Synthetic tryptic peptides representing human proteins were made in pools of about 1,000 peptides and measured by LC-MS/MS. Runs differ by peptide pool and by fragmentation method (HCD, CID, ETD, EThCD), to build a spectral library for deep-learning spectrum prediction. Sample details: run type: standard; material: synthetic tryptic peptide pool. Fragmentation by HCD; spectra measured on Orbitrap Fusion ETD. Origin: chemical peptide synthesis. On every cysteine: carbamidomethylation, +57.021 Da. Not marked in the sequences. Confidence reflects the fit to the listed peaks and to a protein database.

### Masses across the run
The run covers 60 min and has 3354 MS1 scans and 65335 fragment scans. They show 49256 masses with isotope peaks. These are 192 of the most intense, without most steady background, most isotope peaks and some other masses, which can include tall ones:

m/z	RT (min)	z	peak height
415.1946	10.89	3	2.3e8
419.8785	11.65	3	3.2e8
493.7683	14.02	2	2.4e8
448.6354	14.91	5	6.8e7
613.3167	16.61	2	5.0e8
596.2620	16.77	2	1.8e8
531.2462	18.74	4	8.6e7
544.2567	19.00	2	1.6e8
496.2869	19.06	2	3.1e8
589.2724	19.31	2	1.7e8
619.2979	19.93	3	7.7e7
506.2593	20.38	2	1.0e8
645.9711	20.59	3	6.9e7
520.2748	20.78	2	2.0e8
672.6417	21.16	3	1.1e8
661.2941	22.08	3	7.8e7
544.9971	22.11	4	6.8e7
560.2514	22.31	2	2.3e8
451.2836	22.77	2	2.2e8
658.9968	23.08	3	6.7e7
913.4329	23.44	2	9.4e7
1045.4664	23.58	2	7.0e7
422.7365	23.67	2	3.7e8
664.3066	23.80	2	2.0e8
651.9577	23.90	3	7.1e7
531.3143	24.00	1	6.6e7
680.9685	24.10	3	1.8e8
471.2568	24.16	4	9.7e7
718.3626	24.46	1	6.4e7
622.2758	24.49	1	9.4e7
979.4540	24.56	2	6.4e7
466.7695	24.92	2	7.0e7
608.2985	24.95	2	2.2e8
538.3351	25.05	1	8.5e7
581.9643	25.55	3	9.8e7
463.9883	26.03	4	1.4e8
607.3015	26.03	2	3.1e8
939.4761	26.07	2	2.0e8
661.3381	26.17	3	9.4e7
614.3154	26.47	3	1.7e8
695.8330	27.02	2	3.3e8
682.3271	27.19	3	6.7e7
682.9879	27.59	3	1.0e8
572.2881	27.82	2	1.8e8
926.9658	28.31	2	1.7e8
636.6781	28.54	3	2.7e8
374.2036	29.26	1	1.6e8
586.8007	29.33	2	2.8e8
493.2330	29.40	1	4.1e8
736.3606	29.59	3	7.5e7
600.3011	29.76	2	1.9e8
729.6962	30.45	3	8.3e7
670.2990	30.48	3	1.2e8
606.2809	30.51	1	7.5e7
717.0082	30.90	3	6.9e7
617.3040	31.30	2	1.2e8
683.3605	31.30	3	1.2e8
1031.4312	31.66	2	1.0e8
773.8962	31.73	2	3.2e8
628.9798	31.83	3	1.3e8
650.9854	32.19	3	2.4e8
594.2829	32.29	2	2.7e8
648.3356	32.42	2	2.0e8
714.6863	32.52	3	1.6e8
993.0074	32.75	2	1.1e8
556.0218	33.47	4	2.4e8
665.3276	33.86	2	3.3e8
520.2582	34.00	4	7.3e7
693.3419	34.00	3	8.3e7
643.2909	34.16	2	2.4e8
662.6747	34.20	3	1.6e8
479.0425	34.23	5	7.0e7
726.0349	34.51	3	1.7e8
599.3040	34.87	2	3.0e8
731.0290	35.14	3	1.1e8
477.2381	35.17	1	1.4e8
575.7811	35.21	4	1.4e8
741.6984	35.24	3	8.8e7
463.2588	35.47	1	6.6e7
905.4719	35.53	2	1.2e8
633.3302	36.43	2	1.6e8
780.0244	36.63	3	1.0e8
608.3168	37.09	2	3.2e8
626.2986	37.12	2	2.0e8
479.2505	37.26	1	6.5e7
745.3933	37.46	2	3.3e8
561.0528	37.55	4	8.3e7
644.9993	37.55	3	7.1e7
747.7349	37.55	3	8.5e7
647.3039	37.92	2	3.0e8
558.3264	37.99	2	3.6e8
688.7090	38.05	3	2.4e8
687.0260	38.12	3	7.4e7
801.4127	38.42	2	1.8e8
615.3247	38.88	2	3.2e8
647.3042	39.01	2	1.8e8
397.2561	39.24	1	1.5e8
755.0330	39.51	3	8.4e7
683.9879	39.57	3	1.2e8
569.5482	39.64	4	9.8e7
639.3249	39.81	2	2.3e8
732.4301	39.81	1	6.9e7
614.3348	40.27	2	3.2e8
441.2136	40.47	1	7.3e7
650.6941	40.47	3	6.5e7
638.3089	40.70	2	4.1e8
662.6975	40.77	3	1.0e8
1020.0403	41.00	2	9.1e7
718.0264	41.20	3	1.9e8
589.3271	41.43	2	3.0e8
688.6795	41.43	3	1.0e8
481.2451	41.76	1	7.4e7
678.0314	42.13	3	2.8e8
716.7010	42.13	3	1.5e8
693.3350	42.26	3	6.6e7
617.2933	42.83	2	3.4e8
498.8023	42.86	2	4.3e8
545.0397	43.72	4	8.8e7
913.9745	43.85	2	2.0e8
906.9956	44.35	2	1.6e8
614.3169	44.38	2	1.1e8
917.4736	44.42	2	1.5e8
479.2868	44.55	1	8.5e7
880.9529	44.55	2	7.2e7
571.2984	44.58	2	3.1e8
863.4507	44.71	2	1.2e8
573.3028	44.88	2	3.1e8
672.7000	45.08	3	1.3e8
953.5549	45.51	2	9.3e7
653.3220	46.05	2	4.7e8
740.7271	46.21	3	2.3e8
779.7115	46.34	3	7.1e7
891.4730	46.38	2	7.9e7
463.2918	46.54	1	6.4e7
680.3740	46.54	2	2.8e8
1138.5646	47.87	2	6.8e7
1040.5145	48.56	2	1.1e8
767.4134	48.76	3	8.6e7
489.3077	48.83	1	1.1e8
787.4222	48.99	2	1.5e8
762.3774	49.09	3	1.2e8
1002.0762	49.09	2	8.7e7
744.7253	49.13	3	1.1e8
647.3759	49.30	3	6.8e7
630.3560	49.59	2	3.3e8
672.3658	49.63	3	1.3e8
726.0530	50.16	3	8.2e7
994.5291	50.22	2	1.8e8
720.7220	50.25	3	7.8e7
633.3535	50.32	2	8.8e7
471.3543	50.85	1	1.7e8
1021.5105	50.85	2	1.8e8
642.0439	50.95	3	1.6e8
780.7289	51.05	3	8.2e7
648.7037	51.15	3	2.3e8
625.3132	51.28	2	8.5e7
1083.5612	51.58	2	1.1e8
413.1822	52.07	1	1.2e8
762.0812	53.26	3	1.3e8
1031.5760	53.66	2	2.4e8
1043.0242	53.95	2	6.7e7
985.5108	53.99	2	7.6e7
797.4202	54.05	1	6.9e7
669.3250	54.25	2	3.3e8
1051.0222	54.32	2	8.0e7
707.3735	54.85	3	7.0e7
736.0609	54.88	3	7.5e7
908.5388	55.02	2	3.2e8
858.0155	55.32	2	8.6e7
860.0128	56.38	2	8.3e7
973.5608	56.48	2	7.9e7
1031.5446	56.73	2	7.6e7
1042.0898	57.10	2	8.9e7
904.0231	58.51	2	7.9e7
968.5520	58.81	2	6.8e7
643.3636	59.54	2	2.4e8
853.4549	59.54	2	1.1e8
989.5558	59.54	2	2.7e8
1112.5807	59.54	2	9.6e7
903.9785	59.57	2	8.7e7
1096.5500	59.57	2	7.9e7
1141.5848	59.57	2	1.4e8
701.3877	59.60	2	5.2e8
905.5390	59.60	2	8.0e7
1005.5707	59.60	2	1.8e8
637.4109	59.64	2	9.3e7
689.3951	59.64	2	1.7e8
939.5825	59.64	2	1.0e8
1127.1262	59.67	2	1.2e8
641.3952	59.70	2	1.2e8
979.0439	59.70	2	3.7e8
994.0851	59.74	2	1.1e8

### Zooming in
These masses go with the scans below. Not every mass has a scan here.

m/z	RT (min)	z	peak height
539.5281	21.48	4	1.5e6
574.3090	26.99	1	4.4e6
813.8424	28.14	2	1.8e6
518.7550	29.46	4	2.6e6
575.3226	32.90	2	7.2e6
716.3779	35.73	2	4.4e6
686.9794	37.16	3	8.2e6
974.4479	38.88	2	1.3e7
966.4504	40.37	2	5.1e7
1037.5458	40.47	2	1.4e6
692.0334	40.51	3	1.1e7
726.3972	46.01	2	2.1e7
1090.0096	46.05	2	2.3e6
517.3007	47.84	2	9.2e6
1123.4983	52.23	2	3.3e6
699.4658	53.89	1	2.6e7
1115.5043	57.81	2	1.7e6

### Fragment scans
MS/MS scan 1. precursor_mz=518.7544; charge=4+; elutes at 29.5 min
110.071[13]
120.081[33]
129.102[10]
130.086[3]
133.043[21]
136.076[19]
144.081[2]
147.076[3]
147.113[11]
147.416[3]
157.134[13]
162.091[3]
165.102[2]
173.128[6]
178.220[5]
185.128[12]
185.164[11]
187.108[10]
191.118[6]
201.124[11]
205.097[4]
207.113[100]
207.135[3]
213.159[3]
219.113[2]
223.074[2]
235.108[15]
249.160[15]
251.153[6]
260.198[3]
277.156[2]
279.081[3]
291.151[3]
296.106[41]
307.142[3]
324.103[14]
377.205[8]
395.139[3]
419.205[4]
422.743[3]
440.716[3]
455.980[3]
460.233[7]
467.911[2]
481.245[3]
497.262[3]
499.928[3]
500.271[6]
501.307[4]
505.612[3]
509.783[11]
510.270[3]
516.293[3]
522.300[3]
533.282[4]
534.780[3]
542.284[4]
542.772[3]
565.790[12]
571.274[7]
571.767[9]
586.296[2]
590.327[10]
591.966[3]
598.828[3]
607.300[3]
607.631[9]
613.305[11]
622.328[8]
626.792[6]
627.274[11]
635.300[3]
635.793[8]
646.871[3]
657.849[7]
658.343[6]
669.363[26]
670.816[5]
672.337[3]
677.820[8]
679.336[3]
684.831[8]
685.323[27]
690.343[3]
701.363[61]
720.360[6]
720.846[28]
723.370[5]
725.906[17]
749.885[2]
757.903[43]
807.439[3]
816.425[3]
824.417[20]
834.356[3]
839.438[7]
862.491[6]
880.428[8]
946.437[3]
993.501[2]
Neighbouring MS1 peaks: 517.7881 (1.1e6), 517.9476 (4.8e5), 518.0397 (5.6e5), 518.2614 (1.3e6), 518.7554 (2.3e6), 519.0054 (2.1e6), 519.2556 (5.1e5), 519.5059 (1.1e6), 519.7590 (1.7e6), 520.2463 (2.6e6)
Peak identities: 223.074: y2; 880.428: y7; 440.716: y7^2; 993.501: y8; 497.262: y8^2; 565.790: y9^2; 622.328: y10^2; 657.849: y11^2; 701.363: y12^2; 467.911: y12^3; 757.903: y13^2; 505.612: y13^3; 839.438: y14^2; 613.305: y15^3; 460.233: y15^4; 235.108: b2; 395.139: b3; 816.425: y7-64; 590.327: y10-64^2; 669.363: y12-64^2; 725.906: y13-64^2; 807.439: y14-64^2; 720.360: b12-18^2; 720.846: b12-17^2; 207.113: a2; 157.134: AL-28 internal; 173.128: IS-28 internal; 185.128: AL internal; 201.124: IS internal; 249.160: YI-28 internal; 251.153: LH internal; 277.156: YI internal; 296.106: CY-28 internal; 324.103: CY internal; 110.071: immonium H; 120.081: immonium F; 133.043: immonium C(cam); 136.076: immonium Y; 658.343: y11^2 iso1
Peptide: SFCYISALHIHQRVHM[Oxidation]G
ID confidence: very strong, 99%

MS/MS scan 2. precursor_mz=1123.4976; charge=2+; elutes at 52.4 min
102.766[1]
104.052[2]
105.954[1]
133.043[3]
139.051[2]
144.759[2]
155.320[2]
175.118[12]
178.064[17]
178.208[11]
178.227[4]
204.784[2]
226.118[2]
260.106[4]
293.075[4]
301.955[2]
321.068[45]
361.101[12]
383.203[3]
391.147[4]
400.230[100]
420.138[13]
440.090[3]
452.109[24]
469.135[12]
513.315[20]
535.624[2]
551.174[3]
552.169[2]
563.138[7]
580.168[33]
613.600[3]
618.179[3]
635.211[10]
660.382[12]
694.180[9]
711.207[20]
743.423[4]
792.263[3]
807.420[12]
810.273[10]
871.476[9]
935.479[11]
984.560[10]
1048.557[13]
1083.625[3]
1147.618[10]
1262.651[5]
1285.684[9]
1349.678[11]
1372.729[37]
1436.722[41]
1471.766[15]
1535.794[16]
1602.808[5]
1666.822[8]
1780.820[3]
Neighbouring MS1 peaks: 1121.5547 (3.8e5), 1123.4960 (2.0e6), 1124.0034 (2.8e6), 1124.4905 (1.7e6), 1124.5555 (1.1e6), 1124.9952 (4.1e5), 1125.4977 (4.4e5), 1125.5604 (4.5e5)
Peak identities: 175.118: y1; 400.230: y3; 513.315: y4; 660.382: y5; 807.420: y6; 935.479: y7; 1048.557: y8; 1147.618: y9; 1262.651: y10; 1349.678: y11; 1436.722: y12; 1535.794: y13; 1666.822: y14; 321.068: b2; 452.109: b3; 580.168: b4; 711.207: b5; 810.273: b6; 383.203: y3-17; 743.423: y6-64; 871.476: y7-64; 984.560: y8-64; 1083.625: y9-64; 1285.684: y11-64; 1372.729: y12-64; 1602.808: y14-64; 563.138: b4-17; 694.180: b5-17; 792.263: b6-18; 133.043: a1; 293.075: a2; 552.169: a4; 226.118: PQ internal; 260.106: MQ internal; 391.147: MQM internal; 420.138: CMQ internal; 551.174: CMQM internal; 104.052: immonium M
Peptide: CCMQMVSSDVLQM[Oxidation]FLPQR
ID confidence: very strong, 99%

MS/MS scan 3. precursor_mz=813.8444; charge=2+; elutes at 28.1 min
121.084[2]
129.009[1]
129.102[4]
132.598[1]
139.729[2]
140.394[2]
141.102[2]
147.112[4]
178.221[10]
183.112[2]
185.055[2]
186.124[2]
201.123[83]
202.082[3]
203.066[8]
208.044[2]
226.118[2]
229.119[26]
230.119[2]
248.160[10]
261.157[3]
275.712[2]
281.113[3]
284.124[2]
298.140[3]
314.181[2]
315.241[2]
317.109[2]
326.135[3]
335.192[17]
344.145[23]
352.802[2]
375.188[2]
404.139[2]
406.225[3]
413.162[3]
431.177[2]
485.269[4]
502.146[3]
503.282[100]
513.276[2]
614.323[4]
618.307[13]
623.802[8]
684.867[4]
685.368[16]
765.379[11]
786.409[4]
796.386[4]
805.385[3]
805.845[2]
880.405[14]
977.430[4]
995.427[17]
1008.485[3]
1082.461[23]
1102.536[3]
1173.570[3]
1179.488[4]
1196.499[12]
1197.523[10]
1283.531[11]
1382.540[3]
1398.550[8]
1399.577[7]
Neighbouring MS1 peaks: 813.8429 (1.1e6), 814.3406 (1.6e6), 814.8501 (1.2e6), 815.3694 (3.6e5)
Peak identities: 147.112: y1; 248.160: y2; 335.192: y3; 406.225: y4; 503.282: y5; 618.307: y6; 765.379: y7; 880.405: y8; 995.427: y9; 1082.461: y10; 1196.499: y11; 1283.531: y12; 1398.550: y13; 229.119: b2; 344.145: b3; 431.177: b4; 129.102: y1-18; 485.269: y5-18; 977.430: y9-18; 1179.488: y11-17; 326.135: b3-18; 413.162: b4-18; 201.123: a2; 185.055: DS-18 internal; 202.082: SN internal; 203.066: DS internal; 284.124: DPA internal; 317.109: DSN internal; 404.139: DSNS internal; 230.119: b2 iso1
Peptide: DLDSNSDDFDPASTK
ID confidence: very strong, 99%

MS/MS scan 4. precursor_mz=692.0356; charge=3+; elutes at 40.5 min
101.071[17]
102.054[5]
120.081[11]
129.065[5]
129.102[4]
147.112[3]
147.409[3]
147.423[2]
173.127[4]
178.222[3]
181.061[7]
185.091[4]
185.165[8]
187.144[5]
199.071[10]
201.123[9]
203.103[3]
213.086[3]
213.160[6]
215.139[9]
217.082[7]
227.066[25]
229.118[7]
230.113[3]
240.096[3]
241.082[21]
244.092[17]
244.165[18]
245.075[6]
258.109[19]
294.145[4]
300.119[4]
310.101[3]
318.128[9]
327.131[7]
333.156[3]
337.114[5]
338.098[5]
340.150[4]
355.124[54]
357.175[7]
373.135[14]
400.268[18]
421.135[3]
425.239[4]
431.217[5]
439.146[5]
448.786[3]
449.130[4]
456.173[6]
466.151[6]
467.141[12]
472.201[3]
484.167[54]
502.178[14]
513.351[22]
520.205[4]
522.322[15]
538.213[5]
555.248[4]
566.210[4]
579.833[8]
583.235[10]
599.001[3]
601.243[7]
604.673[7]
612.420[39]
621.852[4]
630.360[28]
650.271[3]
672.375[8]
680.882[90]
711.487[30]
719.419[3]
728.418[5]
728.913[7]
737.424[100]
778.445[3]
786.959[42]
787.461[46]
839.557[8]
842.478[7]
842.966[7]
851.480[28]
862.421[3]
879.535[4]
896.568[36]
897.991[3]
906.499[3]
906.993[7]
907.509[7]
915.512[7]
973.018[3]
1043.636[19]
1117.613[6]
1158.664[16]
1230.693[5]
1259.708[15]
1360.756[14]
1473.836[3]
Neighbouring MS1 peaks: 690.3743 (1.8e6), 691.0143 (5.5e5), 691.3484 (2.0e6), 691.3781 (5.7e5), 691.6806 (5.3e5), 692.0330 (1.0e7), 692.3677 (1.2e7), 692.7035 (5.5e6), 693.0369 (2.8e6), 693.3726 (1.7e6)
Peak identities: 147.112: y1; 244.165: y2; 400.268: y3; 513.351: y4; 612.420: y5; 711.487: y6; 896.568: y8; 448.786: y8^2; 1043.636: y9; 522.322: y9^2; 1158.664: y10; 579.833: y10^2; 1259.708: y11; 630.360: y11^2; 1360.756: y12; 680.882: y12^2; 1473.836: y13; 737.424: y13^2; 786.959: y14^2; 851.480: y15^2; 915.512: y16^2; 973.018: y17^2; 245.075: b2; 373.135: b3; 502.178: b4; 601.243: b5; 129.102: y1-18; 879.535: y8-17; 672.375: y12-17^2; 728.418: y13-18^2; 728.913: y13-17^2; 778.445: y14-17^2; 842.478: y15-18^2; 842.966: y15-17^2; 906.499: y16-18^2; 227.066: b2-18; 355.124: b3-18; 484.167: b4-18; 583.235: b5-18; 102.054: a1; 217.082: a2; 185.091: TT-18 internal; 185.165: VI-28 internal; 187.144: IT-28 internal; 201.123: EV-28 internal; 203.103: TT internal; 213.160: VI internal; 215.139: IT internal; 229.118: EV internal; 230.113: QE-28 internal; 240.096: QE-18 internal; 244.092: DQ internal; 258.109: QE internal; 300.119: TTD-18 internal; 318.128: TTD internal; 333.156: FGQ internal; 357.175: QEV internal; 431.217: ITTD internal; 472.201: DQEV internal; 101.071: immonium Q; 120.081: immonium F; 787.461: y14^2 iso1
Peptide: EDQEVITTDFGQVVLRPK
ID confidence: very strong, 99%

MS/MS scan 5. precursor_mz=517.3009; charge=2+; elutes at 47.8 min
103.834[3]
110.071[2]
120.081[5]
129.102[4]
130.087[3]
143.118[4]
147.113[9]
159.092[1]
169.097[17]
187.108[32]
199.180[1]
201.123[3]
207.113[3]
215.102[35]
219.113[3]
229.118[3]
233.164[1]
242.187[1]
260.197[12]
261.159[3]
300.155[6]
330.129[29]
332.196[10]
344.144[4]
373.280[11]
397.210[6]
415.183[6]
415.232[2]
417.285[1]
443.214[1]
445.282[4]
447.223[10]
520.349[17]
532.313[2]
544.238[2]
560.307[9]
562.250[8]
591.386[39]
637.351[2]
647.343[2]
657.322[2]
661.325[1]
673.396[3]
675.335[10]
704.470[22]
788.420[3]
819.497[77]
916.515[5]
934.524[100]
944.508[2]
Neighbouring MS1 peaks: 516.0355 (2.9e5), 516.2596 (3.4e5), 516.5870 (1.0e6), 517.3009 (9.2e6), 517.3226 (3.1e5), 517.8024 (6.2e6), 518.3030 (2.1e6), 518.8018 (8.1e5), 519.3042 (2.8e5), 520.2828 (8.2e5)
Peak identities: 147.113: y1; 260.197: y2; 373.280: y3; 520.349: y4; 591.386: y5; 704.470: y6; 819.497: y7; 934.524: y8; 215.102: b2; 330.129: b3; 443.214: b4; 661.325: b6; 129.102: y1-18; 130.087: y1-17; 242.187: y2-18; 916.515: y8-18; 187.108: a2; 201.123: DL-28 internal; 219.113: AF internal; 229.118: DL internal; 233.164: FL-28 internal; 261.159: FL internal; 300.155: DLA internal; 332.196: LAF internal; 344.144: DDL internal; 415.183: DDLA internal; 445.282: LAFL internal; 447.223: DLAF internal; 120.081: immonium F
Peptide: VDDLAFLLK
ID confidence: very strong, 99%

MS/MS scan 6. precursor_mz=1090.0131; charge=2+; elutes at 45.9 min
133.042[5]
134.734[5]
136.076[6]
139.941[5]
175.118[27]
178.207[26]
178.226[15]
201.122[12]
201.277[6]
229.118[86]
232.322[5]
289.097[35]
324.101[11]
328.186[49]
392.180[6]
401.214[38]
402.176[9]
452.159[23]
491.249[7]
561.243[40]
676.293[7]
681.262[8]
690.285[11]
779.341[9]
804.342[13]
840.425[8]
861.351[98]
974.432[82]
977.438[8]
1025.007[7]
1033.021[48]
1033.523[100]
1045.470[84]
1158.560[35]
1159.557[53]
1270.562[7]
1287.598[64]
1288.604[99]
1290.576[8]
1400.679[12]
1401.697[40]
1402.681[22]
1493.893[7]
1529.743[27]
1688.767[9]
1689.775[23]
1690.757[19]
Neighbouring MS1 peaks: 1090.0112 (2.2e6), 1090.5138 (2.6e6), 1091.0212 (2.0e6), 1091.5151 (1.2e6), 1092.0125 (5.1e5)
Peak identities: 175.118: y1; 401.214: y3; 561.243: y4; 690.285: y5; 861.351: y7; 974.432: y8; 1045.470: y9; 1158.560: y10; 1287.598: y11; 1400.679: y12; 1688.767: y14; 229.118: b2; 328.186: b3; 491.249: b4; 779.341: b6; 1270.562: y11-17; 201.122: a2; 289.097: CQ internal; 324.101: YC internal; 392.180: EVY internal; 402.176: CQI internal; 452.159: YCQ internal; 133.042: immonium C(cam); 136.076: immonium Y; 1288.604: y11 iso1
Peptide: VEVYCQIELALGNECPER
ID confidence: very strong, 99%

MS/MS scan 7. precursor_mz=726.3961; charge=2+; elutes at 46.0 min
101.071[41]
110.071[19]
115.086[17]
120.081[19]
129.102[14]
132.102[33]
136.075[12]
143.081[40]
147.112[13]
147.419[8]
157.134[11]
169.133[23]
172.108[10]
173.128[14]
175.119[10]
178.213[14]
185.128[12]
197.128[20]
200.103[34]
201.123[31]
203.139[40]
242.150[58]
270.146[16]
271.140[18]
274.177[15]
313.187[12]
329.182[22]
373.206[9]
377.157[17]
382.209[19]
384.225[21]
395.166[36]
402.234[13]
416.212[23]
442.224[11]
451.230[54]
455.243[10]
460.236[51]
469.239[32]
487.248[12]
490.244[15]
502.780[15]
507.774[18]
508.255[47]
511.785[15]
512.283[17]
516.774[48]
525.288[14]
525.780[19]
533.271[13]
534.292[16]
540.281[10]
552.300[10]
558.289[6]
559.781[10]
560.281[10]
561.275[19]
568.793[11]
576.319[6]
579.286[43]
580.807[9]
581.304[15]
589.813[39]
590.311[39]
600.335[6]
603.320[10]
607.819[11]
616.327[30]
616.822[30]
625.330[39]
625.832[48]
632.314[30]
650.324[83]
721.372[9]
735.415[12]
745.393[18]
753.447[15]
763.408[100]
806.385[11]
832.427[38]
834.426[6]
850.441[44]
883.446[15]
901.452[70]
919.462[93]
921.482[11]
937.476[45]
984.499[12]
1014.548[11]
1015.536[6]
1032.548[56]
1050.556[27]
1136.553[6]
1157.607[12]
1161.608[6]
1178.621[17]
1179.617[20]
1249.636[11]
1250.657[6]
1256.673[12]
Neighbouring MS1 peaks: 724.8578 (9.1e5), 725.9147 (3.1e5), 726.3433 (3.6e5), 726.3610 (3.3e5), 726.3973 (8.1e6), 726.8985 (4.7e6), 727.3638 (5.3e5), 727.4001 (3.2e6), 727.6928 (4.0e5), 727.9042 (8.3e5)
Peak identities: 132.102: y1; 203.139: y2; 274.177: y3; 402.234: y4; 395.166: b3; 508.255: b4; 579.286: b5; 650.324: b6; 763.408: b7; 382.209: b7^2; 850.441: b8; 937.476: b9; 469.239: b9^2; 1050.556: b10; 525.780: b10^2; 1178.621: b11; 589.813: b11^2; 1249.636: b12; 625.330: b12^2; 185.128: y2-18; 384.225: y4-18; 377.157: b3-18; 490.244: b4-18; 561.275: b5-18; 632.314: b6-18; 745.393: b7-18; 373.206: b7-18^2; 832.427: b8-18; 919.462: b9-18; 460.236: b9-18^2; 1032.548: b10-18; 516.774: b10-18^2; 1161.608: b11-17; 580.807: b11-18^2; 581.304: b11-17^2; 616.327: b12-18^2; 616.822: b12-17^2; 735.415: a7; 115.086: AA-28 internal; 143.081: AA internal; 172.108: QA-28 internal; 173.128: LS-28 internal; 200.103: QA internal; 201.123: LS internal; 242.150: LQ internal; 271.140: QAA internal; 313.187: LQA internal; 329.182: SLQ internal; 416.212: SSLQ internal; 101.071: immonium Q; 110.071: immonium H; 590.311: b11^2 iso1; 625.832: b12^2 iso1; 1179.617: b11 iso1; 1250.657: b12 iso1
Peptide: EQHLAALSSLQAAL
ID confidence: very strong, 99%

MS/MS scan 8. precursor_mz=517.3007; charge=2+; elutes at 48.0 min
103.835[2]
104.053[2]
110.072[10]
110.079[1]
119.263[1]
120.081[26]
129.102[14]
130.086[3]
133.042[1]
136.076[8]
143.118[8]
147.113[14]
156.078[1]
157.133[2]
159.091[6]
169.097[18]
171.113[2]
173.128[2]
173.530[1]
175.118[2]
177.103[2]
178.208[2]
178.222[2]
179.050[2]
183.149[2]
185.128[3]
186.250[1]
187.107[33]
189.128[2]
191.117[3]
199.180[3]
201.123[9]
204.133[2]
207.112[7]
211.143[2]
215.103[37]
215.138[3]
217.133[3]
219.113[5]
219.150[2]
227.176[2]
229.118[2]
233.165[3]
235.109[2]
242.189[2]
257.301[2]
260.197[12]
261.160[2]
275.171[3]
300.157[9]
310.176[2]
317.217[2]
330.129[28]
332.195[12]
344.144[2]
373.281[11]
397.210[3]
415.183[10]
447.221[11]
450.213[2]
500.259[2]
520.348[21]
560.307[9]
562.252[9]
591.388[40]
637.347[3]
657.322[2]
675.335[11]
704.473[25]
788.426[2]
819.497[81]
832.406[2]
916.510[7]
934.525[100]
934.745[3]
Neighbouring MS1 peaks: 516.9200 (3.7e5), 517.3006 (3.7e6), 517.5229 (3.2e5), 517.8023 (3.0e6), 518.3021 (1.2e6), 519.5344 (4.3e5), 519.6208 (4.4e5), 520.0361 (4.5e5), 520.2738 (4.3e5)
Same precursor as scan 5 and at about the same time. Recurring here: that scan's y1, y2, y3, y4, y5, y6, y7 and y8.
Peak identities: 147.113: y1; 260.197: y2; 373.281: y3; 520.348: y4; 591.388: y5; 704.473: y6; 819.497: y7; 934.525: y8; 215.103: b2; 330.129: b3; 129.102: y1-18; 130.086: y1-17; 242.189: y2-18; 916.510: y8-18; 187.107: a2; 157.133: LA-28 internal; 185.128: LA internal; 191.117: AF-28 internal; 199.180: LL-28 internal; 201.123: DL-28 internal; 219.113: AF internal; 227.176: LL internal; 229.118: DL internal; 233.165: FL-28 internal; 261.160: FL internal; 300.157: DLA internal; 332.195: LAF internal; 344.144: DDL internal; 415.183: DDLA internal; 447.221: DLAF internal; 120.081: immonium F
Peptide: VDDLAFLLK
ID confidence: very strong, 99%

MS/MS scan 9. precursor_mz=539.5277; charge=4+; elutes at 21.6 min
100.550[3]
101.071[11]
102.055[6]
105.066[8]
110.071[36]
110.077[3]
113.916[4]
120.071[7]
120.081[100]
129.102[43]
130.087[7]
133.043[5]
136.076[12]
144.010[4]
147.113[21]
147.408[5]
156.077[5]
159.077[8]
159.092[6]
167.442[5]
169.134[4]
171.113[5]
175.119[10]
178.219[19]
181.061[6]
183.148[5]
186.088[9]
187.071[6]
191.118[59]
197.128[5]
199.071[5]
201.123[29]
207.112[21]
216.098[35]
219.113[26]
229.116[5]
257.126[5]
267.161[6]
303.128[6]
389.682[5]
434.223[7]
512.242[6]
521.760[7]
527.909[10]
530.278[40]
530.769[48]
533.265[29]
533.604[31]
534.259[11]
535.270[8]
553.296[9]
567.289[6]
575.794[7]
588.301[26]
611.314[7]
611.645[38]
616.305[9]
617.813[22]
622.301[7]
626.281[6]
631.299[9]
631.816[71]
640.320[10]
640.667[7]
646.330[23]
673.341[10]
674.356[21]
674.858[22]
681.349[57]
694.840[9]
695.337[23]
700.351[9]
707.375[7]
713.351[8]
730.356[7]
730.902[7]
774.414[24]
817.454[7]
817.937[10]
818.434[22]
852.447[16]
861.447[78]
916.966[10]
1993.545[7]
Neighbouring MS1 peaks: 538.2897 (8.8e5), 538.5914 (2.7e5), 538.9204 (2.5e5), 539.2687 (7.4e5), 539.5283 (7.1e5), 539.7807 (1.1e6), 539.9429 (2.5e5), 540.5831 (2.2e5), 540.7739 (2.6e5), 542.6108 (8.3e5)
Peak identities: 147.113: y1; 434.223: y4; 553.296: y9^2; 617.813: y10^2; 674.356: y11^2; 730.902: y12^2; 774.414: y13^2; 817.937: y14^2; 646.330: y17^3; 521.760: y18^4; 219.113: b2; 861.447: b15^2; 129.102: y1-18; 130.087: y1-17; 916.966: y16-17^2; 191.118: a2; 535.270: precursor-17^4; 303.128: SQS internal; 101.071: immonium Q; 102.055: immonium E; 110.071: immonium H; 120.081: immonium F; 674.858: y11^2 iso1
Peptide: AFSQSSSLIEHQRIHTGEK
ID confidence: very strong, 99%

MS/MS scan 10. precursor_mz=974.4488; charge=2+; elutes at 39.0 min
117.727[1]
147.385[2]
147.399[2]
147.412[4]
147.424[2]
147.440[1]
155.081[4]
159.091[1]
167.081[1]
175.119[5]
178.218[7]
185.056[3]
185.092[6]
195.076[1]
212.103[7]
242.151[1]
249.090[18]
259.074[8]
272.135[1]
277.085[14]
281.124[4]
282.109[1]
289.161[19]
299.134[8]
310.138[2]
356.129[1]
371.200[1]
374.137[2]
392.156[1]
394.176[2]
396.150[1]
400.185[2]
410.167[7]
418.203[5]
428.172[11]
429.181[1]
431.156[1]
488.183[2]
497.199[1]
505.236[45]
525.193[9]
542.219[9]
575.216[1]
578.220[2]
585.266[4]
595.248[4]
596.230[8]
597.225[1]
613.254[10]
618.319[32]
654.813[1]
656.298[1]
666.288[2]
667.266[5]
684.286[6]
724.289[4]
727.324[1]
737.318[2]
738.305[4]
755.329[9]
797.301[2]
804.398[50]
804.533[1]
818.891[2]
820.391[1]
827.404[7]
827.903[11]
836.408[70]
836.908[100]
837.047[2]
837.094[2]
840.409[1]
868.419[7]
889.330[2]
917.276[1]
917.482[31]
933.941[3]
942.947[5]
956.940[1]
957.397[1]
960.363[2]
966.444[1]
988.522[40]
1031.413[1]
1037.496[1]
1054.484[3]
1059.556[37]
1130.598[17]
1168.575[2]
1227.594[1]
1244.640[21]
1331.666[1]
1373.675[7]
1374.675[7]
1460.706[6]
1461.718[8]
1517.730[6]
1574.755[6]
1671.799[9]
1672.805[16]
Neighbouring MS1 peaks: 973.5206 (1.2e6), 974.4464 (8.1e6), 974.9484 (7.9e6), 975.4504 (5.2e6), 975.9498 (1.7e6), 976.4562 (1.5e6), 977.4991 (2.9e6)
Peak identities: 175.119: y1; 289.161: y3; 418.203: y4; 505.236: y5; 618.319: y6; 804.398: y7; 917.482: y8; 988.522: y9; 1059.556: y10; 1130.598: y11; 1244.640: y12; 1373.675: y13; 1460.706: y14; 1517.730: y15; 1574.755: y16; 1671.799: y17; 836.408: y17^2; 277.085: b2; 374.137: b3; 431.156: b4; 488.183: b5; 575.216: b6; 889.330: b9; 960.363: b10; 1031.413: b11; 272.135: y3-17; 1227.594: y12-17; 827.404: y17-18^2; 827.903: y17-17^2; 259.074: b2-18; 310.138: b3-64; 356.129: b3-18; 249.090: a2; 155.081: PG internal; 212.103: PGG internal; 299.134: PGGS internal; 428.172: PGGSE internal; 542.219: PGGSEN internal; 159.091: immonium W; 429.181: PGGSE internal iso1; 836.908: y17^2 iso1; 1374.675: y13 iso1; 1461.718: y14 iso1; 1672.805: y17 iso1
Peptide: M[Oxidation]EPGGSENAAALWISEGGR
ID confidence: very strong, 99%

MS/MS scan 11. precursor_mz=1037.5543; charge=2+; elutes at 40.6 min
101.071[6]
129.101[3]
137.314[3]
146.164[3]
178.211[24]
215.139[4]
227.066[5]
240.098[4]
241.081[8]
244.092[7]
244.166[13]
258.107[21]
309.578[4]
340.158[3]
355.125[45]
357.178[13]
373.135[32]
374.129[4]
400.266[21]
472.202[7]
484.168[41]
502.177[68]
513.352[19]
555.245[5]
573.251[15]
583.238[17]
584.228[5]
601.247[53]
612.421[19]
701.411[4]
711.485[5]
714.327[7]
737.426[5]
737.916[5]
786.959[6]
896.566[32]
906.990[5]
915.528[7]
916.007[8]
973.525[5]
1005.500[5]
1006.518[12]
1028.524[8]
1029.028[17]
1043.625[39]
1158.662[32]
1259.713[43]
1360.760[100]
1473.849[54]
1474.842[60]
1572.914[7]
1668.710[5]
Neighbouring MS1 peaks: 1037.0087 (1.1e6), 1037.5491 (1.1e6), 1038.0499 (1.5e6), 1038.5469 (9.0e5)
Same neutral mass as scan 4, in a different charge state and at about the same time. Shared peaks include scan 4's y8, y9, y10, y11, y12, y13, y13^2 and y14^2.
Peak identities: 244.166: y2; 400.266: y3; 513.352: y4; 612.421: y5; 711.485: y6; 896.566: y8; 1043.625: y9; 1158.662: y10; 1259.713: y11; 1360.760: y12; 1473.849: y13; 737.426: y13^2; 1572.914: y14; 786.959: y14^2; 373.135: b3; 502.177: b4; 601.247: b5; 714.327: b6; 129.101: y1-18; 227.066: b2-18; 355.125: b3-18; 484.168: b4-18; 583.238: b5-18; 584.228: b5-17; 573.251: a5; 1029.028: precursor-17^2; 215.139: IT internal; 240.098: QE-18 internal; 244.092: DQ internal; 258.107: QE internal; 357.178: QEV internal; 472.202: DQEV internal; 101.071: immonium Q; 737.916: y13^2 iso1; 1474.842: y13 iso1
Peptide: EDQEVITTDFGQVVLRPK
ID confidence: strong, 90%

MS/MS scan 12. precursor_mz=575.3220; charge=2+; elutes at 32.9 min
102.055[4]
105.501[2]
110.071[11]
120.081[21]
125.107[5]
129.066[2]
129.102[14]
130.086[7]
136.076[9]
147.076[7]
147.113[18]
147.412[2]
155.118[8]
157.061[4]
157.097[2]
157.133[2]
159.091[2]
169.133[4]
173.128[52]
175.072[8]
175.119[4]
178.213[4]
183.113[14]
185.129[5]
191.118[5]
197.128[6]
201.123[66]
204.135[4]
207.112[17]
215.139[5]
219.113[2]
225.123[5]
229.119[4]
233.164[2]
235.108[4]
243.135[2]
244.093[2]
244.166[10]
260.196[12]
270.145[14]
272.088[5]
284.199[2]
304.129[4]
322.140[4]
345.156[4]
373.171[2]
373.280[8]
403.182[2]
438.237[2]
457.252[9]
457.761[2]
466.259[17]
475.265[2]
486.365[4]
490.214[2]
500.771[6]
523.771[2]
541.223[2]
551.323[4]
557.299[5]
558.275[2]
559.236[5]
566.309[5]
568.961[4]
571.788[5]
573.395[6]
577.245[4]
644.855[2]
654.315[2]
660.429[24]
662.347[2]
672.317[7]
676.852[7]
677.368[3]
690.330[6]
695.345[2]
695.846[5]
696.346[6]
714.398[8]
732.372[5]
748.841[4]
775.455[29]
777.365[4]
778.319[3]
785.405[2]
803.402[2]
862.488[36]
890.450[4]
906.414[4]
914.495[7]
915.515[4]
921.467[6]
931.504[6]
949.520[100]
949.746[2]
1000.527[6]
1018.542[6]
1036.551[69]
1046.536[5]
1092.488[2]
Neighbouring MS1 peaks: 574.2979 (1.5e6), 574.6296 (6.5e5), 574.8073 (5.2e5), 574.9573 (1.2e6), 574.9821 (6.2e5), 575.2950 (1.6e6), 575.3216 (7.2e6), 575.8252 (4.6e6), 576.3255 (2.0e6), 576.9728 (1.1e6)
Peak identities: 147.113: y1; 260.196: y2; 373.280: y3; 486.365: y4; 573.395: y5; 660.429: y6; 775.455: y7; 862.488: y8; 949.520: y9; 475.265: y9^2; 1036.551: y10; 201.123: b2; 490.214: b5; 577.245: b6; 777.365: b8; 890.450: b9; 129.102: y1-18; 130.086: y1-17; 931.504: y9-18; 466.259: y9-18^2; 1018.542: y10-18; 183.113: b2-18; 270.145: b3-18; 559.236: b6-18; 173.128: a2; 147.076: SS-28 internal; 157.061: SS-18 internal; 175.072: SS internal; 403.182: DSSL internal
Peptide: LSSSDSSLLLK
ID confidence: very strong, 99%

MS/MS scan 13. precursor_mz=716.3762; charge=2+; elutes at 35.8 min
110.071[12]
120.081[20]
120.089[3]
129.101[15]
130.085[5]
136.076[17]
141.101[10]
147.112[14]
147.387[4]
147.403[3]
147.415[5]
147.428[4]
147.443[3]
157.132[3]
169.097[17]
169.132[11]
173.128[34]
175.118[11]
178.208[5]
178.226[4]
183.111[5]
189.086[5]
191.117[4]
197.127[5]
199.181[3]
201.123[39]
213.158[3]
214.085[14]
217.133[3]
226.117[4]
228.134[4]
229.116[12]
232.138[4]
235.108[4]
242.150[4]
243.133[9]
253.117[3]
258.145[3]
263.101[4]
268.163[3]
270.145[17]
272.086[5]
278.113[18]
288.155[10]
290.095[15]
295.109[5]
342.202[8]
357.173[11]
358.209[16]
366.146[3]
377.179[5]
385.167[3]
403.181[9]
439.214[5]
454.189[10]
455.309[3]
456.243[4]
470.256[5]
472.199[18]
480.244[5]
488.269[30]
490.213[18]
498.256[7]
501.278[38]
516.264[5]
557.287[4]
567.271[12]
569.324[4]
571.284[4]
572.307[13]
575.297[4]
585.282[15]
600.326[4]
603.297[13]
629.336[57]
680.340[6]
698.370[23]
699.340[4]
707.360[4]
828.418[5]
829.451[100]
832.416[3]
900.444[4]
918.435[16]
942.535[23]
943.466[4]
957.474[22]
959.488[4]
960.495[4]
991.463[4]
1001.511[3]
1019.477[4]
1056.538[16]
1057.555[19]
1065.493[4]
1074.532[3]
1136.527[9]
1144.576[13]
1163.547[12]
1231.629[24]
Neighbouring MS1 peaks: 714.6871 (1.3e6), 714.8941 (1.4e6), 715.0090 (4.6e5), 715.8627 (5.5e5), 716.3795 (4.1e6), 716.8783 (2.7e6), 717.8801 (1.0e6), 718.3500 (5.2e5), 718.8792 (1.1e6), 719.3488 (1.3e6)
Peak identities: 175.118: y1; 232.138: y2; 501.278: y5; 572.307: y6; 629.336: y7; 829.451: y9; 942.535: y10; 1057.555: y11; 1231.629: y13; 201.123: b2; 288.155: b3; 490.213: b5; 603.297: b6; 699.340: y8-17; 183.111: b2-18; 270.145: b3-18; 357.173: b4-18; 472.199: b5-18; 585.282: b6-18; 698.370: b7-18; 173.128: a2; 575.297: a6; 707.360: precursor-18^2; 141.101: AP-28 internal; 169.097: AP internal; 226.117: GAP internal; 229.116: DI internal; 258.145: LSG internal; 272.086: SSD-18 internal; 290.095: SSD internal; 342.202: DIL internal; 403.181: LSSD internal
Peptide: SLSSDILSGAPTAGR
ID confidence: very strong, 99%

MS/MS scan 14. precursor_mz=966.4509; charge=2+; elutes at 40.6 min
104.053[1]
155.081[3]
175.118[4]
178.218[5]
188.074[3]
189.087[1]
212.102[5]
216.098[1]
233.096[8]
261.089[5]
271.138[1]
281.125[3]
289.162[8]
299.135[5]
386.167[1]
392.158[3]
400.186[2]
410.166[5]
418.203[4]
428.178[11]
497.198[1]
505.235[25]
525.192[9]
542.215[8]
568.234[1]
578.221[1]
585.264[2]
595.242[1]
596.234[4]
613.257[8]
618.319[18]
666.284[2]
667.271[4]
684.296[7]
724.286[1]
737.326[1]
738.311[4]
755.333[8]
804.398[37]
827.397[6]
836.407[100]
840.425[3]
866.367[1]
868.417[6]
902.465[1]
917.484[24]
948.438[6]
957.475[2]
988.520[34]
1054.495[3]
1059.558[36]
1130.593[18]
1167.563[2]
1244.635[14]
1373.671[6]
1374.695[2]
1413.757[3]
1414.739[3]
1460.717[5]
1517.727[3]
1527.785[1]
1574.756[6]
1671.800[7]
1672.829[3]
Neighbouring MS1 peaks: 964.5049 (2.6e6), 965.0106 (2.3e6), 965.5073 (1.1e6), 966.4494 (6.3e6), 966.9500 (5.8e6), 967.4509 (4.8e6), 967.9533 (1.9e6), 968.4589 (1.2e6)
Relative to scan 10, this peptide measures about 16.00 Da lighter. The peaks in common include that scan's y11, y12, y13, y14, y15, y16, y17 and y17^2. Moved by the same mass: that scan's b2 to 261.089.
Peak identities: 175.118: y1; 289.162: y3; 418.203: y4; 505.235: y5; 618.319: y6; 804.398: y7; 917.484: y8; 988.520: y9; 1059.558: y10; 1130.593: y11; 1244.635: y12; 1373.671: y13; 1460.717: y14; 1517.727: y15; 1574.756: y16; 1671.800: y17; 836.407: y17^2; 261.089: b2; 827.397: y17-18^2; 233.096: a2; 155.081: PG internal; 212.102: PGG internal; 299.135: PGGS internal; 386.167: ENAA internal; 428.178: PGGSE internal; 542.215: PGGSEN internal; 104.053: immonium M; 1374.695: y13 iso1; 1672.829: y17 iso1
Peptide: MEPGGSENAAALWISEGGR
ID confidence: very strong, 99%

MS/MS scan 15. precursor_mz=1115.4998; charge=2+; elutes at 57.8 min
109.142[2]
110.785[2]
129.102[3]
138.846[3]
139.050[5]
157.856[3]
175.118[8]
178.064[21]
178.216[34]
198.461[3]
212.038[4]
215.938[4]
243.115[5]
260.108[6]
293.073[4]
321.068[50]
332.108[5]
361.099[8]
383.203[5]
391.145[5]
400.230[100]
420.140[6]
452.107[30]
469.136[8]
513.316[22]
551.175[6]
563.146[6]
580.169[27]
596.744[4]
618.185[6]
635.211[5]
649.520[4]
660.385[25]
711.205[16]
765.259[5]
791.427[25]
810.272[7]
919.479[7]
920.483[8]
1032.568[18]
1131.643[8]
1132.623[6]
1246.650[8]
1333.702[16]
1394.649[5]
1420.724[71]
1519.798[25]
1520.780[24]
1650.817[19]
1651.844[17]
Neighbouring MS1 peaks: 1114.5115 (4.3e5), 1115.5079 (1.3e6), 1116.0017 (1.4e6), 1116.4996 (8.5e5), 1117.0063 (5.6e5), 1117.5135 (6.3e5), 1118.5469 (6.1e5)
Against scan 2, the neutral mass is about 16.00 Da lighter. Shared peaks include scan 2's b3, b4, b5, b6, y1, y3, y4 and y5. Moved by the same mass: scan 2's y6 to 791.427, y7 to 919.479, y8 to 1032.568, y9 to 1131.643, y10 to 1246.650.
Peak identities: 175.118: y1; 400.230: y3; 513.316: y4; 660.385: y5; 791.427: y6; 919.479: y7; 1032.568: y8; 1131.643: y9; 1246.650: y10; 1333.702: y11; 1420.724: y12; 1519.798: y13; 1650.817: y14; 321.068: b2; 452.107: b3; 580.169: b4; 711.205: b5; 810.272: b6; 383.203: y3-17; 563.146: b4-17; 293.073: a2; 260.108: MQ internal; 391.145: MQM internal; 420.140: CMQ internal; 551.175: CMQM internal; 920.483: y7 iso1; 1520.780: y13 iso1; 1651.844: y14 iso1
Peptide: CCMQMVSSDVLQMFLPQR
ID confidence: very strong, 99%

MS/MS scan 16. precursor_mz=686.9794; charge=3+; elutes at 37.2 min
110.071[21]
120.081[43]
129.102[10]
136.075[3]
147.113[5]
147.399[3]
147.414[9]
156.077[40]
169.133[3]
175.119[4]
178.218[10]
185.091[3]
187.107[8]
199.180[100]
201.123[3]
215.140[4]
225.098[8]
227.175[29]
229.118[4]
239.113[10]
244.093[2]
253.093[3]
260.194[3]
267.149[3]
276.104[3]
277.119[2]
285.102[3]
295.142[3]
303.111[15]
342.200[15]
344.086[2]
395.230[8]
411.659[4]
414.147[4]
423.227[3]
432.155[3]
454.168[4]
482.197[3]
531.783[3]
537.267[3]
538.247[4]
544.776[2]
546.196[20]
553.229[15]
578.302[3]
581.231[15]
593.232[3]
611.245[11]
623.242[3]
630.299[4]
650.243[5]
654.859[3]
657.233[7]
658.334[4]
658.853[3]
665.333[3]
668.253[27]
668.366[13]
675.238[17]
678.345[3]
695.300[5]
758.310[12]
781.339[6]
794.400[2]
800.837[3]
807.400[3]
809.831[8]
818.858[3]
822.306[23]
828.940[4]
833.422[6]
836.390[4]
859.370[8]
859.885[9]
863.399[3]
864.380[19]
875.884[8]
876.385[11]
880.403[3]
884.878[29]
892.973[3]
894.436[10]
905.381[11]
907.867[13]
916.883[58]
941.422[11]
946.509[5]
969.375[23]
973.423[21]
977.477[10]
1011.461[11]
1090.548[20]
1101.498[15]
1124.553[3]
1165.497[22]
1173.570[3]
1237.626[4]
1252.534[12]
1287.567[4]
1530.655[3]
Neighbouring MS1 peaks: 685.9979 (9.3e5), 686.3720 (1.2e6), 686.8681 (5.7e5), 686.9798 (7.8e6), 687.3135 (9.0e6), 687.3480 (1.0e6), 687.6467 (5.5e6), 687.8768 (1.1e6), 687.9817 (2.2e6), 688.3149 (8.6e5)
Peak identities: 156.077: y1; 303.111: y2; 432.155: y3; 546.196: y4; 675.238: y5; 822.306: y6; 411.659: y6^2; 969.375: y7; 1165.497: y9; 1252.534: y10; 695.300: y11^2; 809.831: y13^2; 859.370: y14^2; 916.883: y15^2; 973.423: y16^2; 227.175: b2; 342.200: b3; 807.400: b7; 894.436: b8; 1090.548: b10; 1237.626: b11; 239.113: y2-64; 285.102: y2-18; 414.147: y3-18; 482.197: y4-64; 611.245: y5-64; 657.233: y5-18; 758.310: y6-64; 905.381: y7-64; 1101.498: y9-64; 800.837: y13-18^2; 884.878: y15-64^2; 907.867: y15-18^2; 941.422: y16-64^2; 537.267: b10-17^2; 199.180: a2; 185.091: SP internal; 201.123: ID-28 internal; 225.098: HS internal; 229.118: ID internal; 244.093: EN internal; 253.093: DH internal; 267.149: FF-28 internal; 277.119: FE internal; 295.142: FF internal; 454.168: NDHS internal; 110.071: immonium H; 120.081: immonium F; 859.885: y14^2 iso1
Peptide: IIDVNDHSPVFFENEM[Oxidation]H
ID confidence: very strong, 99%

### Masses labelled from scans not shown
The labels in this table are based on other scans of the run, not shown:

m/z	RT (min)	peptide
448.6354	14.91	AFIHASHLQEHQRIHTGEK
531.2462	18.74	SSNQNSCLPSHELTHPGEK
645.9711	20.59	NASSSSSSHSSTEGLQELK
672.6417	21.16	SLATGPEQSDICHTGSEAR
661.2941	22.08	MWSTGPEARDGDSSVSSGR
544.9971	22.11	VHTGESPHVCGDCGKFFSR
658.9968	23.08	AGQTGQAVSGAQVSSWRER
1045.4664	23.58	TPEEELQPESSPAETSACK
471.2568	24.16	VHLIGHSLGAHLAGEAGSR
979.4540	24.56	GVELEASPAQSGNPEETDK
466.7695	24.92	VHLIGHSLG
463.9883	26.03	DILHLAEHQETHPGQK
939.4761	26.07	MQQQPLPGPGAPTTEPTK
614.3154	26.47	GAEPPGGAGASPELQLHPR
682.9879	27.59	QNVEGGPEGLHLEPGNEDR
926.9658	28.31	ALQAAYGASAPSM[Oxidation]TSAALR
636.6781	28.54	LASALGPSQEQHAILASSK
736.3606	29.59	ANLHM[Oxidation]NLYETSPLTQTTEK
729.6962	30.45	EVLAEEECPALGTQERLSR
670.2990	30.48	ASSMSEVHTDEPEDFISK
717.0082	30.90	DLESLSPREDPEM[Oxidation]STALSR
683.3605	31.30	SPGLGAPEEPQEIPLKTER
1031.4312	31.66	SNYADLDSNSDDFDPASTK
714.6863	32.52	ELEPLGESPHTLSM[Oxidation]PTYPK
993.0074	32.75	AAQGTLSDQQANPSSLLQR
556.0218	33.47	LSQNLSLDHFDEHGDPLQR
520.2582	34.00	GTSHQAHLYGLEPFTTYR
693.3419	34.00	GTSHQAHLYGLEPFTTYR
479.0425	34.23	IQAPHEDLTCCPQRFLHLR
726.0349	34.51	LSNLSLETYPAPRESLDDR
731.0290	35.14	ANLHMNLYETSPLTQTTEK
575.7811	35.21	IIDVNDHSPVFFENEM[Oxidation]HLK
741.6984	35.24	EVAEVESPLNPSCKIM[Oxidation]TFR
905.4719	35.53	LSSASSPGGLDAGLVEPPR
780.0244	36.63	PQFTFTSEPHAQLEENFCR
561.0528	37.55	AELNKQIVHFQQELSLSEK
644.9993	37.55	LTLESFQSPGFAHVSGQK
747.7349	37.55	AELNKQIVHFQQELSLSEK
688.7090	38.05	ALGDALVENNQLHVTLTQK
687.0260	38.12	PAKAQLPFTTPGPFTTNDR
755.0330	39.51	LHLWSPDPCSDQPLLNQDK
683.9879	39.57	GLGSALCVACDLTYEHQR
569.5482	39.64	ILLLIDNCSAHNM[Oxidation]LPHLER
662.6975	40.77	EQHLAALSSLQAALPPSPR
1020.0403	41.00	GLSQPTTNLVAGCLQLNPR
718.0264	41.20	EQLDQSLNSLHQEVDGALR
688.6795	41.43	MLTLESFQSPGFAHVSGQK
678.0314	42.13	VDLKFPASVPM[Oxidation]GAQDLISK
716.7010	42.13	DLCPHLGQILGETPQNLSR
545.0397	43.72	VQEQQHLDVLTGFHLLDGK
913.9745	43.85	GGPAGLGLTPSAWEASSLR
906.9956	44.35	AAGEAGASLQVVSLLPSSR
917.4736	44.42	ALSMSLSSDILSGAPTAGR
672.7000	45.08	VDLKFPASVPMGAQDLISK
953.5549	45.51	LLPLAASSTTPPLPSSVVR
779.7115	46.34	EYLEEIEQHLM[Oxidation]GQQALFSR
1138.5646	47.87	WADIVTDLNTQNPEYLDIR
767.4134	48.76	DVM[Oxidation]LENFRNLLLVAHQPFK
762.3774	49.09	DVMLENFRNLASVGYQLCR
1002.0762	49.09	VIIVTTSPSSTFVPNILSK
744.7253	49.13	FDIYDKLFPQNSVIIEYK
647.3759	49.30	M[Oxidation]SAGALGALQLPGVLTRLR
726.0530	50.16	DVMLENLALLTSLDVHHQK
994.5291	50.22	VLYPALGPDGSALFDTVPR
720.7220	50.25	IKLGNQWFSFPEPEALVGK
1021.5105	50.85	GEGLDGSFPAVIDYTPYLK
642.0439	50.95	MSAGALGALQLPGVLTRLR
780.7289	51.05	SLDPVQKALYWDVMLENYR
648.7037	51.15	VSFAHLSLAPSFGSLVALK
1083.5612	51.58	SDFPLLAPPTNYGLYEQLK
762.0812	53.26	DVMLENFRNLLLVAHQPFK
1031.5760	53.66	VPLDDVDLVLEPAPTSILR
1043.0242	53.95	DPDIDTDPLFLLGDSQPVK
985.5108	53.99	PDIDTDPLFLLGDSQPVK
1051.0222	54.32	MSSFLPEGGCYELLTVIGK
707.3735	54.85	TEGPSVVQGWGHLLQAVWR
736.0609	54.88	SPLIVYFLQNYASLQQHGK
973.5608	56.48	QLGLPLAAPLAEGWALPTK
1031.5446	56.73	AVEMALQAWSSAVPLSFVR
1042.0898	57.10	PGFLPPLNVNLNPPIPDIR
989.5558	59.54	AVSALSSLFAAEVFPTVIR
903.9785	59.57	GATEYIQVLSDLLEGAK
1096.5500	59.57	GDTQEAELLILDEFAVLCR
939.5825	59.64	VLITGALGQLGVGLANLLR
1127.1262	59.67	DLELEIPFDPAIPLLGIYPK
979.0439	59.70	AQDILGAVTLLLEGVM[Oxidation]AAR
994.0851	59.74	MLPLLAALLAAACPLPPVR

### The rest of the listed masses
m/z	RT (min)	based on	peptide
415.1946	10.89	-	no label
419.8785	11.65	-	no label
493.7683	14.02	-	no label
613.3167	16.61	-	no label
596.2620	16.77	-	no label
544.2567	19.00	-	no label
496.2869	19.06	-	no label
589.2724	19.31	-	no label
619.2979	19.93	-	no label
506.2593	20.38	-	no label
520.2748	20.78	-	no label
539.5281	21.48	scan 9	AFSQSSSLIEHQRIHTGEK
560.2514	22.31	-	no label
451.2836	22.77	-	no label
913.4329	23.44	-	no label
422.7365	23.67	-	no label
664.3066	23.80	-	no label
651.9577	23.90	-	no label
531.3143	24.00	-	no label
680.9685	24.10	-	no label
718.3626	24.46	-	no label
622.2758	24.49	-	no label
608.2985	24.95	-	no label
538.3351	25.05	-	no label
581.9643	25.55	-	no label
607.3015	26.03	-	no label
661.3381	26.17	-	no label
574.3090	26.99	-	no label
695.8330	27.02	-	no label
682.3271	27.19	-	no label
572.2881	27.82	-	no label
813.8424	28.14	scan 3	DLDSNSDDFDPASTK
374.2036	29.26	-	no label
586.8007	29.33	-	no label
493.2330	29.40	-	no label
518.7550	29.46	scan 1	SFCYISALHIHQRVHM[Oxidation]G
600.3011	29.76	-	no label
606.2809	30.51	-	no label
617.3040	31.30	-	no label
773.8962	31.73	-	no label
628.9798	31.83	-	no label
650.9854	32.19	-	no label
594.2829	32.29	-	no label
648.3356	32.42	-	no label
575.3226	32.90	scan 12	LSSSDSSLLLK
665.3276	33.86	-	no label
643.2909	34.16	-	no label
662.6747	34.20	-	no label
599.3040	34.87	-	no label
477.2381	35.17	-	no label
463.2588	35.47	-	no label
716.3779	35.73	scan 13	SLSSDILSGAPTAGR
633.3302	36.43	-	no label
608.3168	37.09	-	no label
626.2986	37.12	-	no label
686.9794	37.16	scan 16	IIDVNDHSPVFFENEM[Oxidation]H
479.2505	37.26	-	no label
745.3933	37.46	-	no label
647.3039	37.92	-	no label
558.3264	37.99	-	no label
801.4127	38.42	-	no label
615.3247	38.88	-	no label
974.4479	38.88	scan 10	M[Oxidation]EPGGSENAAALWISEGGR
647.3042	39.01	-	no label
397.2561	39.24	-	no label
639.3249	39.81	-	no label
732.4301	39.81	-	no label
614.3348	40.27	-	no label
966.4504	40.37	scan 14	MEPGGSENAAALWISEGGR
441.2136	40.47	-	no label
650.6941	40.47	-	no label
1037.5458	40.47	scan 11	EDQEVITTDFGQVVLRPK
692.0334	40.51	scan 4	EDQEVITTDFGQVVLRPK
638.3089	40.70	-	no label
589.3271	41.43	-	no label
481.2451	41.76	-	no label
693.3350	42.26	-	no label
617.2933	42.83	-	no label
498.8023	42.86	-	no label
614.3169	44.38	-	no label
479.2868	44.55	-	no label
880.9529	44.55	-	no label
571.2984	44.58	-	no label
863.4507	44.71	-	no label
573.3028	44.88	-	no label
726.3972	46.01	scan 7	EQHLAALSSLQAAL
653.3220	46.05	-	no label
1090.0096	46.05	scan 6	VEVYCQIELALGNECPER
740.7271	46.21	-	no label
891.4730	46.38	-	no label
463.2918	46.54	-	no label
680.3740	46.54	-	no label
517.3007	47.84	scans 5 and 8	VDDLAFLLK
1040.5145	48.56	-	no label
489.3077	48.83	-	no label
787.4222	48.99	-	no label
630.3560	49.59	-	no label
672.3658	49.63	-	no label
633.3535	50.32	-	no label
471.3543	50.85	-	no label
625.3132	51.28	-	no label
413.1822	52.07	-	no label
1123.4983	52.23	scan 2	CCMQMVSSDVLQM[Oxidation]FLPQR
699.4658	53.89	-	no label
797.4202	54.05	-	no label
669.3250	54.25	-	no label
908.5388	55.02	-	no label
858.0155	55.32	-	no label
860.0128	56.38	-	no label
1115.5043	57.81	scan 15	CCMQMVSSDVLQMFLPQR
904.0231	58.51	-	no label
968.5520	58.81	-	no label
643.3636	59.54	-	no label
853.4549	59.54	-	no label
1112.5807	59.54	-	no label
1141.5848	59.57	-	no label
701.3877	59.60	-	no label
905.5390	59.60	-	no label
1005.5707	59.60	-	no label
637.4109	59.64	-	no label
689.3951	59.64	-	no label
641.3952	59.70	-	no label